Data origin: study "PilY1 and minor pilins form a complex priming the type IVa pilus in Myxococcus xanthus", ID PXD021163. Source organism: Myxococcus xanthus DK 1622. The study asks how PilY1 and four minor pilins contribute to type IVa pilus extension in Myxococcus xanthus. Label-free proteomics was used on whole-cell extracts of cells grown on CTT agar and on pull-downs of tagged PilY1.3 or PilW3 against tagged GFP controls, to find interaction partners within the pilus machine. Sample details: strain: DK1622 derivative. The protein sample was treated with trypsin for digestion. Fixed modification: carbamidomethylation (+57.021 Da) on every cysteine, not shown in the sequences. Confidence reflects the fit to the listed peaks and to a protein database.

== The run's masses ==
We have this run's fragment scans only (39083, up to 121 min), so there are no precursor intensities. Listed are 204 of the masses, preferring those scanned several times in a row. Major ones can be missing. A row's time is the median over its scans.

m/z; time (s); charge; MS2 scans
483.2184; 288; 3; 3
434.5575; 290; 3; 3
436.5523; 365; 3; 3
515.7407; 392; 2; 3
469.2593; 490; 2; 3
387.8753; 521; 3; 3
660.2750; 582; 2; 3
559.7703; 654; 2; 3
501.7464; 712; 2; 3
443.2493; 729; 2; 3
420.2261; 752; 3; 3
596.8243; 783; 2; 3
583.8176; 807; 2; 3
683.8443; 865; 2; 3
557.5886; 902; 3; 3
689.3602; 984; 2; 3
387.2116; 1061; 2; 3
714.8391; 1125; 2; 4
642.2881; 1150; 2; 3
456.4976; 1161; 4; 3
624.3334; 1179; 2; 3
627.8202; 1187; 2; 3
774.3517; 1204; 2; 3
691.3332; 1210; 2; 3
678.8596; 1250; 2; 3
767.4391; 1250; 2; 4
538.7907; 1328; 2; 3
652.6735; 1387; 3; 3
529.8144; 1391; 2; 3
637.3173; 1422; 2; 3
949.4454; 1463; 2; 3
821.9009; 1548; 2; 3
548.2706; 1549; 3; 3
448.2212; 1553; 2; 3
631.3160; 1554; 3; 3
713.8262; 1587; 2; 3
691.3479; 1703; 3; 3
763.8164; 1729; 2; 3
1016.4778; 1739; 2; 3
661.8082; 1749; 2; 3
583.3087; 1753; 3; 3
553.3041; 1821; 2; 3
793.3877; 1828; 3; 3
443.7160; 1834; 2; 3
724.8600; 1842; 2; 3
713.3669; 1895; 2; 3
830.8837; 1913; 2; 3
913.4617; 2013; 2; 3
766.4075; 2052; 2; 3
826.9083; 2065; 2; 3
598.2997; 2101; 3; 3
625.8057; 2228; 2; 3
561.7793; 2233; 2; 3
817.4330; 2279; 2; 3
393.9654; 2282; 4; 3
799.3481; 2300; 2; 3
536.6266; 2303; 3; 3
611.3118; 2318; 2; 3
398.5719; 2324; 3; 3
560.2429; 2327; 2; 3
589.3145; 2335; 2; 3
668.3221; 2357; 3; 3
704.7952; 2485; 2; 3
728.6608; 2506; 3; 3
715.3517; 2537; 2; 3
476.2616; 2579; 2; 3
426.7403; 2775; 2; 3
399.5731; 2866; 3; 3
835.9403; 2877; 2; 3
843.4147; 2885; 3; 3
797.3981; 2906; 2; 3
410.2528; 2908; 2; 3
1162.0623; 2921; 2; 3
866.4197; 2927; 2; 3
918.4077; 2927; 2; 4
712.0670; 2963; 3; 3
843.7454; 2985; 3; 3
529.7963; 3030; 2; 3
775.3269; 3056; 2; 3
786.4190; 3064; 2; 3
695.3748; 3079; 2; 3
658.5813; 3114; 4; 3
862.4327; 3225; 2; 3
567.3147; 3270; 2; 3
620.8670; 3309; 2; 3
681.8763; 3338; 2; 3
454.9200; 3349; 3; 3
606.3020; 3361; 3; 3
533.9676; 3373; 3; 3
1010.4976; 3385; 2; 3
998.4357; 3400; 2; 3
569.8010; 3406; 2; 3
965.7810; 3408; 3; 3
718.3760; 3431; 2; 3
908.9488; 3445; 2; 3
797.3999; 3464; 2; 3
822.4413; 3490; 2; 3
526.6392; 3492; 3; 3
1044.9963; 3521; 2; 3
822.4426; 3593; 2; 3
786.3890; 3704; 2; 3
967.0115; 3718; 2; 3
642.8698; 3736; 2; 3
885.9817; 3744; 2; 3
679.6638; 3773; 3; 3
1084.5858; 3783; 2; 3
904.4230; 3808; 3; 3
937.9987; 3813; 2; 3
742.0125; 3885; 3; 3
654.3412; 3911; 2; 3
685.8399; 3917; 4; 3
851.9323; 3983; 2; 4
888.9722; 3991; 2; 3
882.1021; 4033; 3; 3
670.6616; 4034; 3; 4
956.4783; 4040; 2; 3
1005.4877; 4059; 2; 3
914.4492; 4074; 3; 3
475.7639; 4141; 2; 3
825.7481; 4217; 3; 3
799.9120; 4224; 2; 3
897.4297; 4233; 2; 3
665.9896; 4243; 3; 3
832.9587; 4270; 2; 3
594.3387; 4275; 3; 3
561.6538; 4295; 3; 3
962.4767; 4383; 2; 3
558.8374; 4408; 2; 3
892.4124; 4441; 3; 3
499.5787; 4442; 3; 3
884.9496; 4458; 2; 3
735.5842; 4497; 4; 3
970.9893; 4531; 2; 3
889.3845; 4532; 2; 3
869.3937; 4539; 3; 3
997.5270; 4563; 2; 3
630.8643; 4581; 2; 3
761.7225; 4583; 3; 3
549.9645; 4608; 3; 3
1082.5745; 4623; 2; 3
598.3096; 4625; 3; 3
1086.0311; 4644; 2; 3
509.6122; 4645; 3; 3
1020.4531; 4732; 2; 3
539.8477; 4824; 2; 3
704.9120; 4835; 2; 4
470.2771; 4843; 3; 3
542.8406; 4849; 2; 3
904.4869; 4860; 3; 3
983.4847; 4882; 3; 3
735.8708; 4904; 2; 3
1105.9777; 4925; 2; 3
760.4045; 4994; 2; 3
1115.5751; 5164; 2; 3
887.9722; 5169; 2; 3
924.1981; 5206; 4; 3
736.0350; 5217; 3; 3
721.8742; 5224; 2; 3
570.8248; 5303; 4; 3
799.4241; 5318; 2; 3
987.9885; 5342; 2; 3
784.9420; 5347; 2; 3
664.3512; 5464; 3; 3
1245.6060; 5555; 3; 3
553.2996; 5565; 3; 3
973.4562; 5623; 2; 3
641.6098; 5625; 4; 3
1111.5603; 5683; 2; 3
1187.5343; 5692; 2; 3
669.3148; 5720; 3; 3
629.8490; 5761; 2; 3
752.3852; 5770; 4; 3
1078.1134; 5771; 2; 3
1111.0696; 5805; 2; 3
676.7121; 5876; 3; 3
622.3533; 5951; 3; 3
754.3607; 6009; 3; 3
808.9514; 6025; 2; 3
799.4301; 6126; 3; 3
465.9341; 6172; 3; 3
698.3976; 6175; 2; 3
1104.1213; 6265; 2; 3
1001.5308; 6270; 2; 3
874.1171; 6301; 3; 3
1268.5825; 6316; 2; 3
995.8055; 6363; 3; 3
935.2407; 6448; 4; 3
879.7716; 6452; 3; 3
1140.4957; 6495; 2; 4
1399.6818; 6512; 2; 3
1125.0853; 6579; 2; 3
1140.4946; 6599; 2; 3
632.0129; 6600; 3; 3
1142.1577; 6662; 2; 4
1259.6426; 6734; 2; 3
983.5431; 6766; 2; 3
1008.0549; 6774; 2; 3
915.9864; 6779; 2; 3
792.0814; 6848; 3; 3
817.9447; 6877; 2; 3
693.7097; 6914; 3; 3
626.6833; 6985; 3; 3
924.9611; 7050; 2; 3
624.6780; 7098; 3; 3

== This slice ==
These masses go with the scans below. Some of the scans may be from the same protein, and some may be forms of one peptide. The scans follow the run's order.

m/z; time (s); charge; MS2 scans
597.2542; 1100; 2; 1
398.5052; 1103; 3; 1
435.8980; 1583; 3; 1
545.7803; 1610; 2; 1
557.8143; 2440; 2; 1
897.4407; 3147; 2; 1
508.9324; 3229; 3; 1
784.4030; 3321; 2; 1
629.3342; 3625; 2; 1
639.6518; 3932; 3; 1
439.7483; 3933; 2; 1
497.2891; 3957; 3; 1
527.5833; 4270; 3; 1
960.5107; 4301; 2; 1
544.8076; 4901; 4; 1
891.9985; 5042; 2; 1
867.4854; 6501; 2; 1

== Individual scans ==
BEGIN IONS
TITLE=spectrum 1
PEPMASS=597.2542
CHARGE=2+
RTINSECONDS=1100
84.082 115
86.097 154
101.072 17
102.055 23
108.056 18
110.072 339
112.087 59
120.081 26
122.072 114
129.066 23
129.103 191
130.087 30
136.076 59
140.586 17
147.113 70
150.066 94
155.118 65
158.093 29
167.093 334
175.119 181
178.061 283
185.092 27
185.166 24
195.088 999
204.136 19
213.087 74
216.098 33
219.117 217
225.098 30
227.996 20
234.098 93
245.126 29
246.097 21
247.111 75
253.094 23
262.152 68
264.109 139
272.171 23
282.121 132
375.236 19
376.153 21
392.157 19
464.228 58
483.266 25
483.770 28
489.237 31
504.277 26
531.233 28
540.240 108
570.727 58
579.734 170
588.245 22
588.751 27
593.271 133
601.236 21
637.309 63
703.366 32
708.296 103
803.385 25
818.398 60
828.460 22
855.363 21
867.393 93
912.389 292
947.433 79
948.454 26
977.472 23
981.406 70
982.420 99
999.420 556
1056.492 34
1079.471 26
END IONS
Matches: {"GHSGFDEAMSR": "99%"}
From: FAD-binding domain protein (MXAN_4302, Q1D4E6)
Peak identities:
102.055 → imm. E
110.072 → imm. H
112.087 → imm. R-NH3
120.081 → imm. F
158.093 → y1-NH3
167.093 → a2
175.119 → y1
195.088 → b2
225.098 → int(HS)
245.126 → y2-NH3
262.152 → y2
264.109 → b3-H2O
282.121 → b3
392.157 → b8-H2O++
464.228 → y4
588.245 → parent-H2O++
588.751 → parent-H2O++ M+1
593.271 → y5
601.236 → b6
708.296 → y6
855.363 → y7
912.389 → y8
981.406 → y9-H2O
999.420 → y9

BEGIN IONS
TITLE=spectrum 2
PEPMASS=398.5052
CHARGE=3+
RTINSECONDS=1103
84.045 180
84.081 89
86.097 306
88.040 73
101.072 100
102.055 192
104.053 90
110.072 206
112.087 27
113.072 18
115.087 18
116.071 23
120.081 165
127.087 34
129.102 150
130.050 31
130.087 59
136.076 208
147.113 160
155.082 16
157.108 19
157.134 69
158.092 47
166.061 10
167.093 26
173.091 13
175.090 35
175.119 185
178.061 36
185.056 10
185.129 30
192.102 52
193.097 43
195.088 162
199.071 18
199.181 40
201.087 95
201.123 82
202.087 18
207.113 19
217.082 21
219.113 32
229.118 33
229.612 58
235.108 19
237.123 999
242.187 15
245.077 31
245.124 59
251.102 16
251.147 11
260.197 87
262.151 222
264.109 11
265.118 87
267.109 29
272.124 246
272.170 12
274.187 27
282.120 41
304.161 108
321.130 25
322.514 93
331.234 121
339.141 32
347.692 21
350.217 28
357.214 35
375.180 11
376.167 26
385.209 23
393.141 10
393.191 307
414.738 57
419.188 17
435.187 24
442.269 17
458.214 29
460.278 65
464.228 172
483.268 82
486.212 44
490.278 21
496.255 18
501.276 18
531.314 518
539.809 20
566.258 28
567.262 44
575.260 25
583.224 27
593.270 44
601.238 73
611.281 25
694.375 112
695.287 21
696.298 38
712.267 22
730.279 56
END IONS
Same neutral mass as scan 1, in a different charge state and at about the same time. Shared peaks include that scan's b2, b3, b6, y1, y2, y4 and y5.
Matches: {"GHSGFDEAMSR": "99%"}
From: FAD-binding domain protein (MXAN_4302, Q1D4E6)
Peak identities:
84.045 → imm. E-H2O
88.040 → imm. D
102.055 → imm. E
104.053 → imm. M
110.072 → imm. H
112.087 → imm. R-NH3
120.081 → imm. F
157.108 → y1-H2O
158.092 → y1-NH3
167.093 → a2
175.119 → y1
195.088 → b2
245.124 → y2-NH3
262.151 → y2
264.109 → b3-H2O
282.120 → b3
321.130 → b4-H2O
339.141 → b4
375.180 → y3-H2O
376.167 → y3-NH3
393.191 → y3
458.214 → a5
464.228 → y4
486.212 → b5
575.260 → y5-H2O
583.224 → b6-H2O
593.270 → y5
601.238 → b6
712.267 → b7-H2O
730.279 → b7

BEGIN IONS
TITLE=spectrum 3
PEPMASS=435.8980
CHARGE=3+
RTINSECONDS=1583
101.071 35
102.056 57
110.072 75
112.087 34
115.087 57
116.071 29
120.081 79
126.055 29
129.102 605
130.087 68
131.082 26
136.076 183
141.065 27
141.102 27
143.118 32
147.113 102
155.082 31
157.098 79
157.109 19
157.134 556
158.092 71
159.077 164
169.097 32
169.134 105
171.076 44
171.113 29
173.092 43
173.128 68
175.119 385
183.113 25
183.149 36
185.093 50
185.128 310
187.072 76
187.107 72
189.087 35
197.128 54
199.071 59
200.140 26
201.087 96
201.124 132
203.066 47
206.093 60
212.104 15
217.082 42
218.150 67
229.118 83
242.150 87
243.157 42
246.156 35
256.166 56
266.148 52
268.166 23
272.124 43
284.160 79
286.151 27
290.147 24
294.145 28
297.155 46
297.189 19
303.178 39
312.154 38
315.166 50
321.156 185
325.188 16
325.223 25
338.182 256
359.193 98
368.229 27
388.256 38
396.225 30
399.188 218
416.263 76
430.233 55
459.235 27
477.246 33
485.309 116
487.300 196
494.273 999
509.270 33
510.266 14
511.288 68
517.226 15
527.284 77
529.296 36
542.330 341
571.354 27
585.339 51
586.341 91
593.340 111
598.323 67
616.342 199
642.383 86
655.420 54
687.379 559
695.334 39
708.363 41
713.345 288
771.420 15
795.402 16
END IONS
Matches: {"DAKPVSDVGVYR": "99%"}
From: FAD-binding domain protein (MXAN_4302, Q1D4E6)
Peak identities:
112.087 → imm. R-NH3
136.076 → imm. Y
157.109 → y1-H2O
158.092 → y1-NH3
159.077 → a2
175.119 → y1
187.072 → b2
266.148 → int(PVS-H2O)
272.124 → int(DVG)
284.160 → int(PVS)
297.155 → b3-H2O
315.166 → b3
321.156 → y2-NH3
325.223 → int(KPV)
338.182 → y2
399.188 → int(PVSD)
477.246 → y4-NH3
494.273 → y4
511.288 → b5
593.340 → y5
598.323 → b6
695.334 → b7-H2O
708.363 → y6
713.345 → b7
795.402 → y7
Apparently also in the isolation window: ALAEALQR (2+, m/z 436.25): b2 185.128, b3 256.166, y2 303.178, y3 416.263, y4 487.300, y5 616.342, y6 687.379

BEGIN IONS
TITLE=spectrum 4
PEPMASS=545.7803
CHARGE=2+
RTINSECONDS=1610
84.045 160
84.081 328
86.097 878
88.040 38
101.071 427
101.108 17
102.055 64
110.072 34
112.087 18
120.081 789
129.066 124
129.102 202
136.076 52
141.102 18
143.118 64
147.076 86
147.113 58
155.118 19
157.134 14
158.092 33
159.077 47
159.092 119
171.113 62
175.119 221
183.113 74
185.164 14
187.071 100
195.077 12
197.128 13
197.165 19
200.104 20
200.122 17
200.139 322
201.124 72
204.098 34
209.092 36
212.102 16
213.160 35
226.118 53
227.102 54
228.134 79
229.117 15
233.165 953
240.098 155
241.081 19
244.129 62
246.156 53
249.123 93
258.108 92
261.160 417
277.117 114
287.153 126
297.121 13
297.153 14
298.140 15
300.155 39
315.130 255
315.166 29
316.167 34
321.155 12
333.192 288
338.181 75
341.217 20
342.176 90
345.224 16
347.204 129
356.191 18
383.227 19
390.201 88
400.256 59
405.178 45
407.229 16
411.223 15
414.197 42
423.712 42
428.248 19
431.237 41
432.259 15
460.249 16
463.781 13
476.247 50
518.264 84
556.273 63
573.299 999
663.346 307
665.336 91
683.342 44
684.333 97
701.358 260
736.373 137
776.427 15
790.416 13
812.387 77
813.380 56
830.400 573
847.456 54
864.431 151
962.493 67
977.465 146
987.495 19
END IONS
Matches: {"LFEQPETAR": "99%"}
From: FAD-binding domain protein (MXAN_4302, Q1D4E6)
Peak identities:
84.045 → imm. E-H2O
86.097 → imm. L/I
101.071 → imm. Q
102.055 → imm. E
112.087 → imm. R-NH3
120.081 → imm. F
158.092 → y1-NH3
175.119 → y1
209.092 → int(PE-H2O)
226.118 → int(QP)
227.102 → int(PE)
233.165 → a2
240.098 → int(EQ-H2O)
246.156 → y2
249.123 → int(FE-CO)
258.108 → int(EQ)
261.160 → b2
277.117 → int(FE)
287.153 → y5++
342.176 → y6-H2O++
347.204 → y3
390.201 → b3
405.178 → int(FEQ)
476.247 → y4
518.264 → b4
556.273 → y5-NH3
573.299 → y5
683.342 → y6-H2O
684.333 → y6-NH3
701.358 → y6
812.387 → y7-H2O
813.380 → y7-NH3
830.400 → y7
977.465 → y8

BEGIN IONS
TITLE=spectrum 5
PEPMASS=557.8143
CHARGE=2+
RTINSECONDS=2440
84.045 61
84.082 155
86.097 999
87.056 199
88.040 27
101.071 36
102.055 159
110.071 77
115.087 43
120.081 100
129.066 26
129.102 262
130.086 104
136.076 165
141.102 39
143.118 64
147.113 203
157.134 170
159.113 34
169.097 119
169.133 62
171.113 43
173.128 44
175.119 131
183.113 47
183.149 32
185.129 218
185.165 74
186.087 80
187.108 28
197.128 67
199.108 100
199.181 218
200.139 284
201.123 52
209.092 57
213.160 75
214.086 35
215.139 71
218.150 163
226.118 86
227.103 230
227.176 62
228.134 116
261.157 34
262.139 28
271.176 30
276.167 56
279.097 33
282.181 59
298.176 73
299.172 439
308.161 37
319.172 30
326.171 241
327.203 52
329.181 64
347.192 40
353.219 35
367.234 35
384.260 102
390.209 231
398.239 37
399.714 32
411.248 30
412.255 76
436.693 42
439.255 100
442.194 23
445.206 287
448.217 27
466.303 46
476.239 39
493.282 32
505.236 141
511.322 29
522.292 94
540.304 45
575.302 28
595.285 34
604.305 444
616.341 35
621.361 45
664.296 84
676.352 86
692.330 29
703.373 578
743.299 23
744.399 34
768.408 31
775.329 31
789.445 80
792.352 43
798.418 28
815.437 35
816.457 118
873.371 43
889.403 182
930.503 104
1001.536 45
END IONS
Matches: {"LANIVVDASGR": "99%"}
From: FAD-binding domain protein (MXAN_4302, Q1D4E6)
Peak identities:
86.097 → imm. L/I
87.056 → imm. N
88.040 → imm. D
157.134 → a2
175.119 → y1
185.129 → b2
271.176 → a3
299.172 → b3
319.172 → y3
327.203 → int(NIV)
384.260 → a4
390.209 → y4
398.239 → int(ANIV)
412.255 → b4
505.236 → y5
511.322 → b5
604.305 → y6
703.373 → y7
816.457 → y8
930.503 → y9
1001.536 → y10

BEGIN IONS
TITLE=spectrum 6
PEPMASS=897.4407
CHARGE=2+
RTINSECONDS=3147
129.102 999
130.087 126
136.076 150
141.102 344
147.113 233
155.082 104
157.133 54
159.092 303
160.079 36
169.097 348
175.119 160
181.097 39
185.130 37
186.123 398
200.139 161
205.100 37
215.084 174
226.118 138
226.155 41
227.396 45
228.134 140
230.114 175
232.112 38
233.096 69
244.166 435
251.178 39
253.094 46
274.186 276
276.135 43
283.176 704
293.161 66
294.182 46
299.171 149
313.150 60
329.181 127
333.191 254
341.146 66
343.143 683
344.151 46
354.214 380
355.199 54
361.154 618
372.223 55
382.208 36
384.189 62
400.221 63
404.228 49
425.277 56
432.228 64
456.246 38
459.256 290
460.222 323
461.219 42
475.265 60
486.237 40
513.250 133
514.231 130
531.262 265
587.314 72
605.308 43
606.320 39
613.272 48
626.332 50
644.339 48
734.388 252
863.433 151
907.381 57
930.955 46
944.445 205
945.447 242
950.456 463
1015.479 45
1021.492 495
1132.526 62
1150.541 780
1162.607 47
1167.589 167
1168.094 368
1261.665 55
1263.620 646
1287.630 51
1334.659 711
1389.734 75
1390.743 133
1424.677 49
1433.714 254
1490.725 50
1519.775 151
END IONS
Matches: {"MTQVAIEASEFQSQPK": "99%"}
From: FAD-binding domain protein (MXAN_4302, Q1D4E6)
Peak identities:
129.102 → y1-H2O
130.087 → y1-NH3
147.113 → y1
157.133 → int(AI-CO)
185.130 → int(AI)
200.139 → int(QV-CO)
205.100 → a2
215.084 → b2-H2O
226.118 → int(QP)
226.155 → y2-H2O
228.134 → int(QV)
230.114 → int(TQ)
233.096 → b2
244.166 → y2
276.135 → int(FQ)
299.171 → int(QVA)
313.150 → int(SQP)
329.181 → int(TQV)
343.143 → b3-H2O
354.214 → y3-H2O
355.199 → y3-NH3
361.154 → b3
372.223 → y3
400.221 → int(TQVA)
432.228 → a4
459.256 → y4
460.222 → b4
513.250 → b5-H2O
514.231 → b5-NH3
531.262 → b5
587.314 → y5
626.332 → b6-H2O
644.339 → b6
734.388 → y6
863.433 → y7
950.456 → y8
1021.492 → y9
1132.526 → y10-H2O
1150.541 → y10
1263.620 → y11
1334.659 → y12
1433.714 → y13

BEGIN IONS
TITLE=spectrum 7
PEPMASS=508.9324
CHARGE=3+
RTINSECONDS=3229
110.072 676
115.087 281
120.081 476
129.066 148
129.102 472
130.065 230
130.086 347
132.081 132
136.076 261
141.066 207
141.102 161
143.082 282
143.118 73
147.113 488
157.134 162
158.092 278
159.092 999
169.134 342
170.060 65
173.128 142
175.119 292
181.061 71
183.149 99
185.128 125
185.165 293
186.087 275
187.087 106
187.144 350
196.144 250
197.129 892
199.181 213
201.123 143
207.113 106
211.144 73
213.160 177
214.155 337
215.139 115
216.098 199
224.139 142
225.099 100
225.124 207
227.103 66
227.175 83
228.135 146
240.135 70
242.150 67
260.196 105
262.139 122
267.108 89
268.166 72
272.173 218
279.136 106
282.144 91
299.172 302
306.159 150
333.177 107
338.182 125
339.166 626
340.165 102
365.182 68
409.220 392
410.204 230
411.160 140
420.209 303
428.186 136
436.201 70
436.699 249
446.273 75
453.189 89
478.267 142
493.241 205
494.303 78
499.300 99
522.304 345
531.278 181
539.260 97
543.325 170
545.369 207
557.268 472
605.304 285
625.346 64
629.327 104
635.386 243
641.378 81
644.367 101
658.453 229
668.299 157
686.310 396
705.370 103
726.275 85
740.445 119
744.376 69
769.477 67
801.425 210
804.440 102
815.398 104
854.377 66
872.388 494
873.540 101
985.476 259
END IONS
Matches: {"QLNALLWEHSADK": "99%"}
From: FAD-binding domain protein (MXAN_4302, Q1D4E6)
Peak identities:
110.072 → imm. H
129.102 → y1-H2O
130.086 → y1-NH3
147.113 → y1
157.134 → int(AL-CO)
158.092 → int(NA-CO)
159.092 → imm. W
185.128 → int(AL)
186.087 → int(NA)
199.181 → int(LL-CO)
214.155 → a2
224.139 → b2-H2O
225.099 → int(HS)
225.124 → b2-NH3
227.175 → int(LL)
228.135 → int(LN)
242.150 → b2
262.139 → y2
267.108 → int(EH)
279.136 → y5++
299.172 → int(LNA)
333.177 → y3
338.182 → b3-H2O
339.166 → b3-NH3
409.220 → b4-H2O
410.204 → b4-NH3
411.160 → int(HSAD)
420.209 → y4
428.186 → y7-NH3++
436.699 → y7++
453.189 → int(WEH)
493.241 → y8++
522.304 → b5-H2O
539.260 → y5-H2O
557.268 → y5
635.386 → b6-H2O
668.299 → y6-H2O
686.310 → y6
854.377 → y7-H2O
872.388 → y7
985.476 → y8

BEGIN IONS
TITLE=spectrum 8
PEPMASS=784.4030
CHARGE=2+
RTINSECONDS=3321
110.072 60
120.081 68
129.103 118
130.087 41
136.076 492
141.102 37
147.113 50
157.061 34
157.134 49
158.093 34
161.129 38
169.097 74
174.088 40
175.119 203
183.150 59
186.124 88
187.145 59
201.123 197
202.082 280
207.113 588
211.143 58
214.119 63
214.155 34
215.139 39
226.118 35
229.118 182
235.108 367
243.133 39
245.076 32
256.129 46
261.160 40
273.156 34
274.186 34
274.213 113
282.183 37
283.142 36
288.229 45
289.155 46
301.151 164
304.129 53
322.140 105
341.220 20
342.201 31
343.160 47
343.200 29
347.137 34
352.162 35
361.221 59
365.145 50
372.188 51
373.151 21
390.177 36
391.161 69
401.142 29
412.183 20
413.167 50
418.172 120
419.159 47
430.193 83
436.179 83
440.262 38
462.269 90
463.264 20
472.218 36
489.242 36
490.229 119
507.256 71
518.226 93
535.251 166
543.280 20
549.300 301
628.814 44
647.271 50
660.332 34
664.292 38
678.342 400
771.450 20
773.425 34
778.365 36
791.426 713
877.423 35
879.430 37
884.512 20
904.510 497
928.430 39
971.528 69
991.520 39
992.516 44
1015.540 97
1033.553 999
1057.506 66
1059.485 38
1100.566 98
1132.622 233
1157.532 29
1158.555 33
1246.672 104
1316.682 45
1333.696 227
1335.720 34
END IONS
Matches: {"AYSNVEILESTSVR": "99%"}
From: FAD-binding domain protein (MXAN_4302, Q1D4E6)
Peak identities:
136.076 → imm. Y
158.093 → y1-NH3
174.088 → int(SN-CO)
175.119 → y1
186.124 → int(NV-CO)
201.123 → int(VE-CO)
202.082 → int(SN)
207.113 → a2
214.119 → int(NV)
215.139 → int(EI-CO)
229.118 → int(VE)
235.108 → b2
243.133 → int(EI)
274.186 → y2
283.142 → int(SNV-H2O)
301.151 → int(SNV)
304.129 → b3-H2O
322.140 → b3
342.201 → int(VEI)
343.160 → int(NVE)
347.137 → int(YSN-H2O)
361.221 → y3
365.145 → int(YSN)
418.172 → b4-H2O
419.159 → b4-NH3
430.193 → int(SNVE)
436.179 → b4
462.269 → y4
507.256 → a5
518.226 → b5-NH3
535.251 → b5
549.300 → y5
647.271 → b6-NH3
660.332 → y6-H2O
664.292 → b6
678.342 → y6
791.426 → y7
904.510 → y8
1015.540 → y9-H2O
1033.553 → y9
1132.622 → y10
1246.672 → y11
1316.682 → y12-NH3
1333.696 → y12

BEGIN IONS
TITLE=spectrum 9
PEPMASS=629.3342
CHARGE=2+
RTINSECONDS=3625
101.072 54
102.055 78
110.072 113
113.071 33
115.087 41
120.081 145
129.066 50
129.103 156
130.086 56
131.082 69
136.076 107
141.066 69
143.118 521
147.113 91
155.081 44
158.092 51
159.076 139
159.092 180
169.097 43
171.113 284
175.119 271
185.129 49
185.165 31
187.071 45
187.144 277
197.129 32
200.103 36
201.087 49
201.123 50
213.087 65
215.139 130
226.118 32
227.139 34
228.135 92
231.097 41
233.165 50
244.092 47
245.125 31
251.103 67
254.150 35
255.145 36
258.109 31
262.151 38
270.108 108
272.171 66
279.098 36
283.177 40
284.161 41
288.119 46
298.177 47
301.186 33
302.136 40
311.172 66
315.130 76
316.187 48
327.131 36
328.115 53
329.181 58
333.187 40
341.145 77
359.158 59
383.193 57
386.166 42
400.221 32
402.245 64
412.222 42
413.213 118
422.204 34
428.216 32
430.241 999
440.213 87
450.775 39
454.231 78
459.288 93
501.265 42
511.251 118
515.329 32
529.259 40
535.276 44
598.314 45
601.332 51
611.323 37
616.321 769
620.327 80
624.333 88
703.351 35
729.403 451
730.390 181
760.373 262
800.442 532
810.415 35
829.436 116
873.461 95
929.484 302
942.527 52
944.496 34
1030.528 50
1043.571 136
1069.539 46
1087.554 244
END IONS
Matches: {"GLGTEALWPASR": "99%"}
From: FAD-binding domain protein (MXAN_4302, Q1D4E6)
Peak identities:
102.055 → imm. E
131.082 → int(GT-CO)
141.066 → int(GT-H2O)
143.118 → a2
158.092 → y1-NH3
159.076 → int(GT)
159.092 → imm. W
169.097 → int(PA)
171.113 → b2
175.119 → y1
185.129 → int(AL)
201.087 → int(EA)
213.087 → int(TE-H2O)
228.135 → b3
231.097 → int(TE)
245.125 → y2-NH3
262.151 → y2
270.108 → int(GTE-H2O)
288.119 → int(GTE)
301.186 → a4
302.136 → int(TEA)
311.172 → b4-H2O
329.181 → b4
333.187 → y3
359.158 → int(GTEA)
413.213 → y4-NH3
430.241 → y4
440.213 → b5-H2O
501.265 → a6
511.251 → b6-H2O
529.259 → b6
535.276 → y10-H2O++
598.314 → y5-H2O
616.321 → y5
620.327 → parent-H2O++
624.333 → b7-H2O
729.403 → y6
800.442 → y7
810.415 → b8-H2O
929.484 → y8
1030.528 → y9
1069.539 → y10-H2O
1087.554 → y10
Apparently also in the isolation window: TITLVESELPR (2+, m/z 629.36): b2 215.139, y2 272.171, b3 316.187, y5 601.332, y7 829.436, b8 873.461, y8 942.527, y9 1043.571

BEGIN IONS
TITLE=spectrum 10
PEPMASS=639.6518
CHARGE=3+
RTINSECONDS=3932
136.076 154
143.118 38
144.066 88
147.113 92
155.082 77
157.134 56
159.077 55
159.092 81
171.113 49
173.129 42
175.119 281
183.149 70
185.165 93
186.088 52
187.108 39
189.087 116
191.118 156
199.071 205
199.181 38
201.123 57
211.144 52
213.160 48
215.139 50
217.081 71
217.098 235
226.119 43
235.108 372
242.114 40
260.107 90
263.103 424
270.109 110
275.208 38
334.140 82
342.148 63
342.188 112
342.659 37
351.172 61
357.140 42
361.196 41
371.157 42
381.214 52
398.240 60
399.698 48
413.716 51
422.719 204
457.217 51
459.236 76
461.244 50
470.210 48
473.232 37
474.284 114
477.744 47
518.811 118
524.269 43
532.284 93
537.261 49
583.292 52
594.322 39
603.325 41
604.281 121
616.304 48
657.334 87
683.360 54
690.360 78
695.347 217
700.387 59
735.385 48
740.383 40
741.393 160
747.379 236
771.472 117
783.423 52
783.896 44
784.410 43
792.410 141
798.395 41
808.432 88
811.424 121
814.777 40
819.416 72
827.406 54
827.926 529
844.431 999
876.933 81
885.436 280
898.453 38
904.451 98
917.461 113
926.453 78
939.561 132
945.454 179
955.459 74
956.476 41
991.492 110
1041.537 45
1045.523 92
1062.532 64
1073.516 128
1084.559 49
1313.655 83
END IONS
Matches: {"FDANRPPFQPGSELWR": "99%"}
From: FAD-binding domain protein (MXAN_4302, Q1D4E6)
Peak identities:
155.082 → int(PG)
159.092 → imm. W
175.119 → y1
186.088 → int(AN)
189.087 → int(SE-CO)
199.071 → int(SE-H2O)
217.081 → int(SE)
226.119 → int(QP)
235.108 → a2
242.114 → int(PGS)
263.103 → b2
334.140 → b3
342.188 → int(ANR)
342.659 → b6-NH3++
351.172 → b6++
361.196 → y2
371.157 → int(PGSE)
399.698 → b7++
413.716 → y7-H2O++
422.719 → y7++
457.217 → int(DANR)
473.232 → b8++
474.284 → y3
477.744 → y8-H2O++
537.261 → b9++
603.325 → y4
604.281 → b5
657.334 → y11++
690.360 → y5
735.385 → y12++
747.379 → y6
783.896 → y13-NH3++
792.410 → y13++
798.395 → b7
819.416 → y14-NH3++
827.406 → y7-NH3
827.926 → y14++
844.431 → y7
876.933 → y15-NH3++
885.436 → y15++
917.461 → a8
945.454 → b8
955.459 → y8-NH3
1045.523 → a9
1073.516 → b9
1313.655 → y11

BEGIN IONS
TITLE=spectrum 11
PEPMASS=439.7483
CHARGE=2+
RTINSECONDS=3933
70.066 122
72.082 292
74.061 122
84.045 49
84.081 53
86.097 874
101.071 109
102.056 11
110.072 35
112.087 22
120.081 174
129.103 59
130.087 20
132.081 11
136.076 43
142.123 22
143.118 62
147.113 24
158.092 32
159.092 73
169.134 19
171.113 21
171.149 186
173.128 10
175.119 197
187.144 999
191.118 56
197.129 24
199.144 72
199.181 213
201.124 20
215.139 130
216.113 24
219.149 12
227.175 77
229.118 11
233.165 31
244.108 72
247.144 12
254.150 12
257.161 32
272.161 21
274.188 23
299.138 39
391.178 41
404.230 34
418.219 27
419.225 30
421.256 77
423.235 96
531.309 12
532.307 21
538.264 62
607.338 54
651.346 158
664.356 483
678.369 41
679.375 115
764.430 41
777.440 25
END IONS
Matches: {"TLGWFVR": "99%"}
From: FAD-binding domain protein (MXAN_4302, Q1D4E6)
Peak identities:
72.082 → imm. V
74.061 → a1
86.097 → imm. L/I
112.087 → imm. R-NH3
120.081 → imm. F
143.118 → int(LG-CO)
158.092 → y1-NH3
159.092 → imm. W
171.113 → int(LG)
175.119 → y1
187.144 → a2
197.129 → b2-H2O
215.139 → b2
216.113 → int(GW-CO)
219.149 → int(FV-CO)
244.108 → int(GW)
247.144 → int(FV)
254.150 → b3-H2O
257.161 → y2-NH3
272.161 → b3
274.188 → y2
391.178 → int(GWF)
404.230 → y3-NH3
421.256 → y3
607.338 → y4
664.356 → y5
777.440 → y6

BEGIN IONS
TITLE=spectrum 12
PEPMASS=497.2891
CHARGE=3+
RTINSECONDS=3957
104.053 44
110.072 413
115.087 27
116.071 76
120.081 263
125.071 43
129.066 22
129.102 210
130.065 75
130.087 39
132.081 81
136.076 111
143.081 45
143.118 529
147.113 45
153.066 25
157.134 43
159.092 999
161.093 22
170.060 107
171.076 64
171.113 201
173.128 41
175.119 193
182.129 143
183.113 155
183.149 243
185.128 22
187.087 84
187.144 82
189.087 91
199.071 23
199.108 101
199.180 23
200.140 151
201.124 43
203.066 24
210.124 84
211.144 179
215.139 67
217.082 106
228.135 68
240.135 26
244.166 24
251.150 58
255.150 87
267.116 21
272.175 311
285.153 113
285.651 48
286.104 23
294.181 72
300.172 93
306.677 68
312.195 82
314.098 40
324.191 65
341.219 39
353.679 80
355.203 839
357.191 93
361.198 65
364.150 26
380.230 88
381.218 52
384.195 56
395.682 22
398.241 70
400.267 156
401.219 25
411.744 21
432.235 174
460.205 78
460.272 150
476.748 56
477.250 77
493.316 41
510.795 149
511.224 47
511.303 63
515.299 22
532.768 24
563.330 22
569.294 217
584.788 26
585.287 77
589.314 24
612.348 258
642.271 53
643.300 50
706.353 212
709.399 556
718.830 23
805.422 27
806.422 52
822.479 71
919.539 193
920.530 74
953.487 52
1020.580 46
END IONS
Matches: {"GLWITPLPPDKPR": "99%"}
From: FAD-binding domain protein (MXAN_4302, Q1D4E6)
Peak identities:
143.118 → a2
159.092 → imm. W
171.113 → b2
175.119 → y1
183.149 → int(PL-CO)
187.144 → int(IT-CO)
199.108 → int(TP)
211.144 → int(PL)
215.139 → int(IT)
255.150 → y2-NH3
272.175 → y2
294.181 → int(ITP-H2O)
300.172 → int(LW)
306.677 → y5++
312.195 → int(ITP)
355.203 → y6++
357.191 → b3
400.267 → y3
401.219 → int(WIT)
411.744 → y7++
460.272 → y8++
510.795 → y9++
515.299 → y4
612.348 → y5
709.399 → y6
822.479 → y7
919.539 → y8
1020.580 → y9

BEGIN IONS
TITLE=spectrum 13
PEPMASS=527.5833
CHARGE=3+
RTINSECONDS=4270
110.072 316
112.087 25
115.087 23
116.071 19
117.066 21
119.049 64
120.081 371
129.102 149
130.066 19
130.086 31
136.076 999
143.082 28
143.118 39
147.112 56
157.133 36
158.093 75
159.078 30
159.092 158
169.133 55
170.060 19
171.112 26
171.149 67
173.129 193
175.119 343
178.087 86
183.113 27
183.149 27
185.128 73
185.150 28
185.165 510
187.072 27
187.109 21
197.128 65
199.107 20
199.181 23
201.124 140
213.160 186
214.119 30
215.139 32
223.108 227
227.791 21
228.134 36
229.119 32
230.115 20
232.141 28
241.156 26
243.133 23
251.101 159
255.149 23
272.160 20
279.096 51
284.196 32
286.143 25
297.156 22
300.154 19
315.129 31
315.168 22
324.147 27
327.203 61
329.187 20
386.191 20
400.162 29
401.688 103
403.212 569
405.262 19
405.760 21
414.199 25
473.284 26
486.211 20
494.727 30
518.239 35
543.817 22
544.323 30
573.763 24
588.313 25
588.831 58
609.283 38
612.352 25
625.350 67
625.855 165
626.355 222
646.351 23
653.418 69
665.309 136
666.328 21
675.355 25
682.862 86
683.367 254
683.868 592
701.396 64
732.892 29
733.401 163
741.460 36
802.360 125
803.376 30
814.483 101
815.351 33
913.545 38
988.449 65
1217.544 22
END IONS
Matches: {"YSIAASWHFDPMR": "99%"}
From: FAD-binding domain protein (MXAN_4302, Q1D4E6)
Peak identities:
110.072 → imm. H
112.087 → imm. R-NH3
115.087 → int(AA-CO)
120.081 → imm. F
136.076 → imm. Y
143.082 → int(AA)
157.133 → int(IA-CO)
158.093 → y1-NH3
159.078 → int(AS)
159.092 → imm. W
173.129 → int(SI-CO)
175.119 → y1
183.113 → int(SI-H2O)
185.128 → int(IA)
201.124 → int(SI)
223.108 → a2
230.115 → int(AAS)
251.101 → b2
272.160 → int(SIA)
324.147 → int(WH)
386.191 → y3-NH3
400.162 → int(HFD)
401.688 → y6++
403.212 → y3
486.211 → y7-NH3++
494.727 → y7++
518.239 → y4
573.763 → y9++
609.283 → y10++
665.309 → y5
802.360 → y6
988.449 → y7
1217.544 → y10

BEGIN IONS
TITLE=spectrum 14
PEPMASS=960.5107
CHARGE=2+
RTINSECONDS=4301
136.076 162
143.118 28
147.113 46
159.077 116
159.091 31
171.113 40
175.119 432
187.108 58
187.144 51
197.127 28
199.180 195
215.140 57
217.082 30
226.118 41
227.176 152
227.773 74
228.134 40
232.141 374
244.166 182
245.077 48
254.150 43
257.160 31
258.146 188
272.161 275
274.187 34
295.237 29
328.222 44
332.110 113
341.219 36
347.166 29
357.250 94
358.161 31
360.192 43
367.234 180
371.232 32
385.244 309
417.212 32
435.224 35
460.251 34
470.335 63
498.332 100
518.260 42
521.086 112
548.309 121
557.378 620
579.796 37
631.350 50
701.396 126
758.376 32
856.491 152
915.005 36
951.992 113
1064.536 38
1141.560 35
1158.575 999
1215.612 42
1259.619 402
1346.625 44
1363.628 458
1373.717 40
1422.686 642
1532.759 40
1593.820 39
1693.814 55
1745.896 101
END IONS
Matches: {"SVAICETFRPSDLGLVR": "90%"}
From: FAD-binding domain protein (MXAN_4302, Q1D4E6)
Peak identities:
175.119 → y1
187.108 → b2
257.160 → y2-NH3
258.146 → b3
274.187 → y2
371.232 → b4
557.378 → y5
758.376 → b14-H2O++
856.491 → y8
951.992 → parent-NH3++
1363.628 → b12
1532.759 → y13-NH3
1745.896 → b16

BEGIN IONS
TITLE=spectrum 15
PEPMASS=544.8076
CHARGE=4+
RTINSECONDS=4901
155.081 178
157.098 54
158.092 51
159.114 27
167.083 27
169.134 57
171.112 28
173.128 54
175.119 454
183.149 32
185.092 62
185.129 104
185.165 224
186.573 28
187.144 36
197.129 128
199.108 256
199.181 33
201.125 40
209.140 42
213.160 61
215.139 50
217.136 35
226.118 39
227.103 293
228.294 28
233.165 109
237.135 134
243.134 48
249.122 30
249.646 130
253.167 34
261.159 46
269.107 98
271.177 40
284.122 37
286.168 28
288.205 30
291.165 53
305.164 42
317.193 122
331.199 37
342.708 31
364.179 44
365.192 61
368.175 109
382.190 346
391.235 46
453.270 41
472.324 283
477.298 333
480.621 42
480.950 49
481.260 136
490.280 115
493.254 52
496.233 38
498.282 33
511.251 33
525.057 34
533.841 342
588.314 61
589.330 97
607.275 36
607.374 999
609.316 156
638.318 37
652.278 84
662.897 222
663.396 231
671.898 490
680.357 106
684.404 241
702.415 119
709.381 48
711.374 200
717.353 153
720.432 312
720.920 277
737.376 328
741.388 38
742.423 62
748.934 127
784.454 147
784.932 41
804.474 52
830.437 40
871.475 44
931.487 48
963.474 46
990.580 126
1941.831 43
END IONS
Matches: {"LMHVQAGPEFLLRPDIALR": "99%"}
From: FAD-binding domain protein (MXAN_4302, Q1D4E6)
Peak identities:
155.081 → int(GP)
158.092 → y1-NH3
175.119 → y1
185.129 → int(IA)
199.108 → int(PE-CO)
209.140 → int(HV-CO)
217.136 → a2
226.118 → int(AGP)
227.103 → int(PE)
233.165 → int(FL-CO)
237.135 → int(HV)
261.159 → int(FL)
269.107 → int(MH)
271.177 → y2-NH3
284.122 → int(GPE)
288.205 → y2
305.164 → b5++
342.708 → y6++
364.179 → b3-H2O
365.192 → int(HVQ)
368.175 → int(MHV)
382.190 → b3
472.324 → y4
477.298 → y8++
480.621 → y12+++
481.260 → b4
496.233 → int(MHVQ)
498.282 → b13+++
533.841 → y9++
607.374 → y10++
609.316 → b5
662.897 → y11-H2O++
663.396 → y11-H2O++ M+1
671.898 → y11++
680.357 → b6
684.404 → y6
709.381 → a7
720.432 → y12++
737.376 → b7
748.934 → y13++
784.454 → y14++
963.474 → b9

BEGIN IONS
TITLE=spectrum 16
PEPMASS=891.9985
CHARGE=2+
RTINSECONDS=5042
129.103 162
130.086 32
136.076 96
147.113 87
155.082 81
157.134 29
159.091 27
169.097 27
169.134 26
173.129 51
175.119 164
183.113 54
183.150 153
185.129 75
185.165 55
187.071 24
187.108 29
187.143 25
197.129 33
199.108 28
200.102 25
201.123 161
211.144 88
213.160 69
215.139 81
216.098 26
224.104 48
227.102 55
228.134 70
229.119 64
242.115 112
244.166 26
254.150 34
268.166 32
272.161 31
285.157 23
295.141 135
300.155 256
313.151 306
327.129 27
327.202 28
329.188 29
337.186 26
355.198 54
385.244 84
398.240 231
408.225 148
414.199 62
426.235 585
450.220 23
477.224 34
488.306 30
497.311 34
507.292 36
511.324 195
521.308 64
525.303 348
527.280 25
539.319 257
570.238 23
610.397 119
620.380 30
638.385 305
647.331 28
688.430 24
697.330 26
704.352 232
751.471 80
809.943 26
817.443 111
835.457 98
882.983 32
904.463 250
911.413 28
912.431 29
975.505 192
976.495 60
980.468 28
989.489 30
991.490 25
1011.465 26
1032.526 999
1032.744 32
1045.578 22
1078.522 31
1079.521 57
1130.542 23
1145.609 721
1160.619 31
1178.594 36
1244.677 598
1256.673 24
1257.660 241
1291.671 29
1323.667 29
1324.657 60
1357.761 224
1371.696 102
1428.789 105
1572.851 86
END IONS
Matches: {"LPGSAIVIGASIGGLCAAR": "99%"}
From: FAD-binding domain protein (MXAN_4302, Q1D4E6)
Peak identities:
155.082 → int(PG)
157.134 → int(AI-CO)
173.129 → int(SI-CO)
175.119 → y1
183.113 → int(SI-H2O)
183.150 → a2
185.129 → int(AI)
185.165 → int(IV-CO)
201.123 → int(SI)
211.144 → b2
213.160 → int(IV)
216.098 → int(GSA)
224.104 → int(PGS-H2O)
228.134 → int(IGG)
242.115 → int(PGS)
254.150 → int(SAI-H2O)
268.166 → b3
272.161 → int(SAI)
313.151 → int(PGSA)
327.202 → a4
337.186 → b4-H2O
355.198 → b4
398.240 → a5
408.225 → b5-H2O
426.235 → b5
477.224 → y4
511.324 → a6
521.308 → b6-H2O
525.303 → int(PGSAIV)
539.319 → b6
620.380 → b7-H2O
638.385 → b7
647.331 → y6
704.352 → y7
751.471 → b8
835.457 → y18++
904.463 → y9
975.505 → y10
1032.526 → y11
1145.609 → y12
1244.677 → y13
1357.761 → y14
1428.789 → y15
1572.851 → y17

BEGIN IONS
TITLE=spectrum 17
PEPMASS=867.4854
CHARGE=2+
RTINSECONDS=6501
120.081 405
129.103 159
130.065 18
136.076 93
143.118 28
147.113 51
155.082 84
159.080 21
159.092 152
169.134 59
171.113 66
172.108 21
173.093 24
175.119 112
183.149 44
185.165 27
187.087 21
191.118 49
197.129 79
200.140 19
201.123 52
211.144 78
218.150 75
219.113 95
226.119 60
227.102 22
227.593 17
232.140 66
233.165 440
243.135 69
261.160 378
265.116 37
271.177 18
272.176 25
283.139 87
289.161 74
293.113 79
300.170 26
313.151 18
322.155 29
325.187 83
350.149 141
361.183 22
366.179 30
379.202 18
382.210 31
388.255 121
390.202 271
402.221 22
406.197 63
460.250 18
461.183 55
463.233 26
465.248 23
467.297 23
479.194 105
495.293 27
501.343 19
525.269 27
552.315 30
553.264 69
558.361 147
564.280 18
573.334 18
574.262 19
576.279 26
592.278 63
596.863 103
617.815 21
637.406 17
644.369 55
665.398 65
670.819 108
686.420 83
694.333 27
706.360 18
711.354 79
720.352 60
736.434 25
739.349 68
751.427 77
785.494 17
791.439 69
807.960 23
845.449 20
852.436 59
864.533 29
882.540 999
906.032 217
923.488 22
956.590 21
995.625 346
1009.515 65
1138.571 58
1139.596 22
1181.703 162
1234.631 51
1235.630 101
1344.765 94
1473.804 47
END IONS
Matches: {"FLEYWLPVQGLGIAK": "99%"}
From: FAD-binding domain protein (MXAN_4302, Q1D4E6)
Peak identities:
120.081 → imm. F
129.103 → y1-H2O
136.076 → imm. Y
143.118 → int(GL-CO)
147.113 → y1
159.092 → imm. W
169.134 → int(PV-CO)
171.113 → int(GL)
183.149 → int(LP-CO)
197.129 → int(PV)
200.140 → y2-H2O
201.123 → y2-NH3
211.144 → int(LP)
218.150 → y2
233.165 → a2
243.135 → int(LE)
261.160 → b2
265.116 → int(EY-CO)
272.176 → int(WL-CO)
293.113 → int(EY)
300.170 → int(WL)
322.155 → int(YW-CO)
325.187 → int(PVQ)
350.149 → int(YW)
382.210 → int(PVQG)
388.255 → y4
390.202 → b3
406.197 → int(LEY)
461.183 → int(EYW-H2O)
463.233 → int(YWL)
479.194 → int(EYW)
495.293 → int(PVQGL)
501.343 → y5
525.269 → a4
552.315 → int(PVQGLG)
553.264 → b4
558.361 → y6
592.278 → int(LEYW)
686.420 → y7
711.354 → a5
739.349 → b5
785.494 → y8
852.436 → b6
882.540 → y9
995.625 → y10
1181.703 → y11
1344.765 → y12
1473.804 → y13

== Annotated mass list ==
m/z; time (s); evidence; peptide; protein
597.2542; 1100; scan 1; GHSGFDEAMSR; FAD-binding domain protein (Q1D4E6)
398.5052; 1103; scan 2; GHSGFDEAMSR; FAD-binding domain protein (Q1D4E6)
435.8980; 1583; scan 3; DAKPVSDVGVYR; FAD-binding domain protein (Q1D4E6)
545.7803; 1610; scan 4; LFEQPETAR; FAD-binding domain protein (Q1D4E6)
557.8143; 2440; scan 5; LANIVVDASGR; FAD-binding domain protein (Q1D4E6)
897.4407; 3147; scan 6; MTQVAIEASEFQSQPK; FAD-binding domain protein (Q1D4E6)
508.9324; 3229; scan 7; QLNALLWEHSADK; FAD-binding domain protein (Q1D4E6)
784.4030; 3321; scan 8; AYSNVEILESTSVR; FAD-binding domain protein (Q1D4E6)
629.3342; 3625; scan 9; GLGTEALWPASR; FAD-binding domain protein (Q1D4E6)
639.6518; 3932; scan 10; FDANRPPFQPGSELWR; FAD-binding domain protein (Q1D4E6)
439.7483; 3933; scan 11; TLGWFVR; FAD-binding domain protein (Q1D4E6)
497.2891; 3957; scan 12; GLWITPLPPDKPR; FAD-binding domain protein (Q1D4E6)
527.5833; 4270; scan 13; YSIAASWHFDPMR; FAD-binding domain protein (Q1D4E6)
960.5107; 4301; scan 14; SVAICETFRPSDLGLVR; FAD-binding domain protein (Q1D4E6)
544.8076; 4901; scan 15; LMHVQAGPEFLLRPDIALR; FAD-binding domain protein (Q1D4E6)
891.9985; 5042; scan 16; LPGSAIVIGASIGGLCAAR; FAD-binding domain protein (Q1D4E6)
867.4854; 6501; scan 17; FLEYWLPVQGLGIAK; FAD-binding domain protein (Q1D4E6)

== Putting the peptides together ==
- Scans 1, 2, 3, 4, 5, 6, 7, 8, 9, 10, 11, 12, 13, 14, 15, 16 and 17: 16 peptides of FAD-binding domain protein (MXAN_4302, Q1D4E6). These scans cover residues 4-22, 125-138, 168-178, 209-217, 221-233, 282-293, 421-439, 452-463, 504-510, 528-542, 589-605, 616-639, 688-703 and 720-748 of its 847 residues.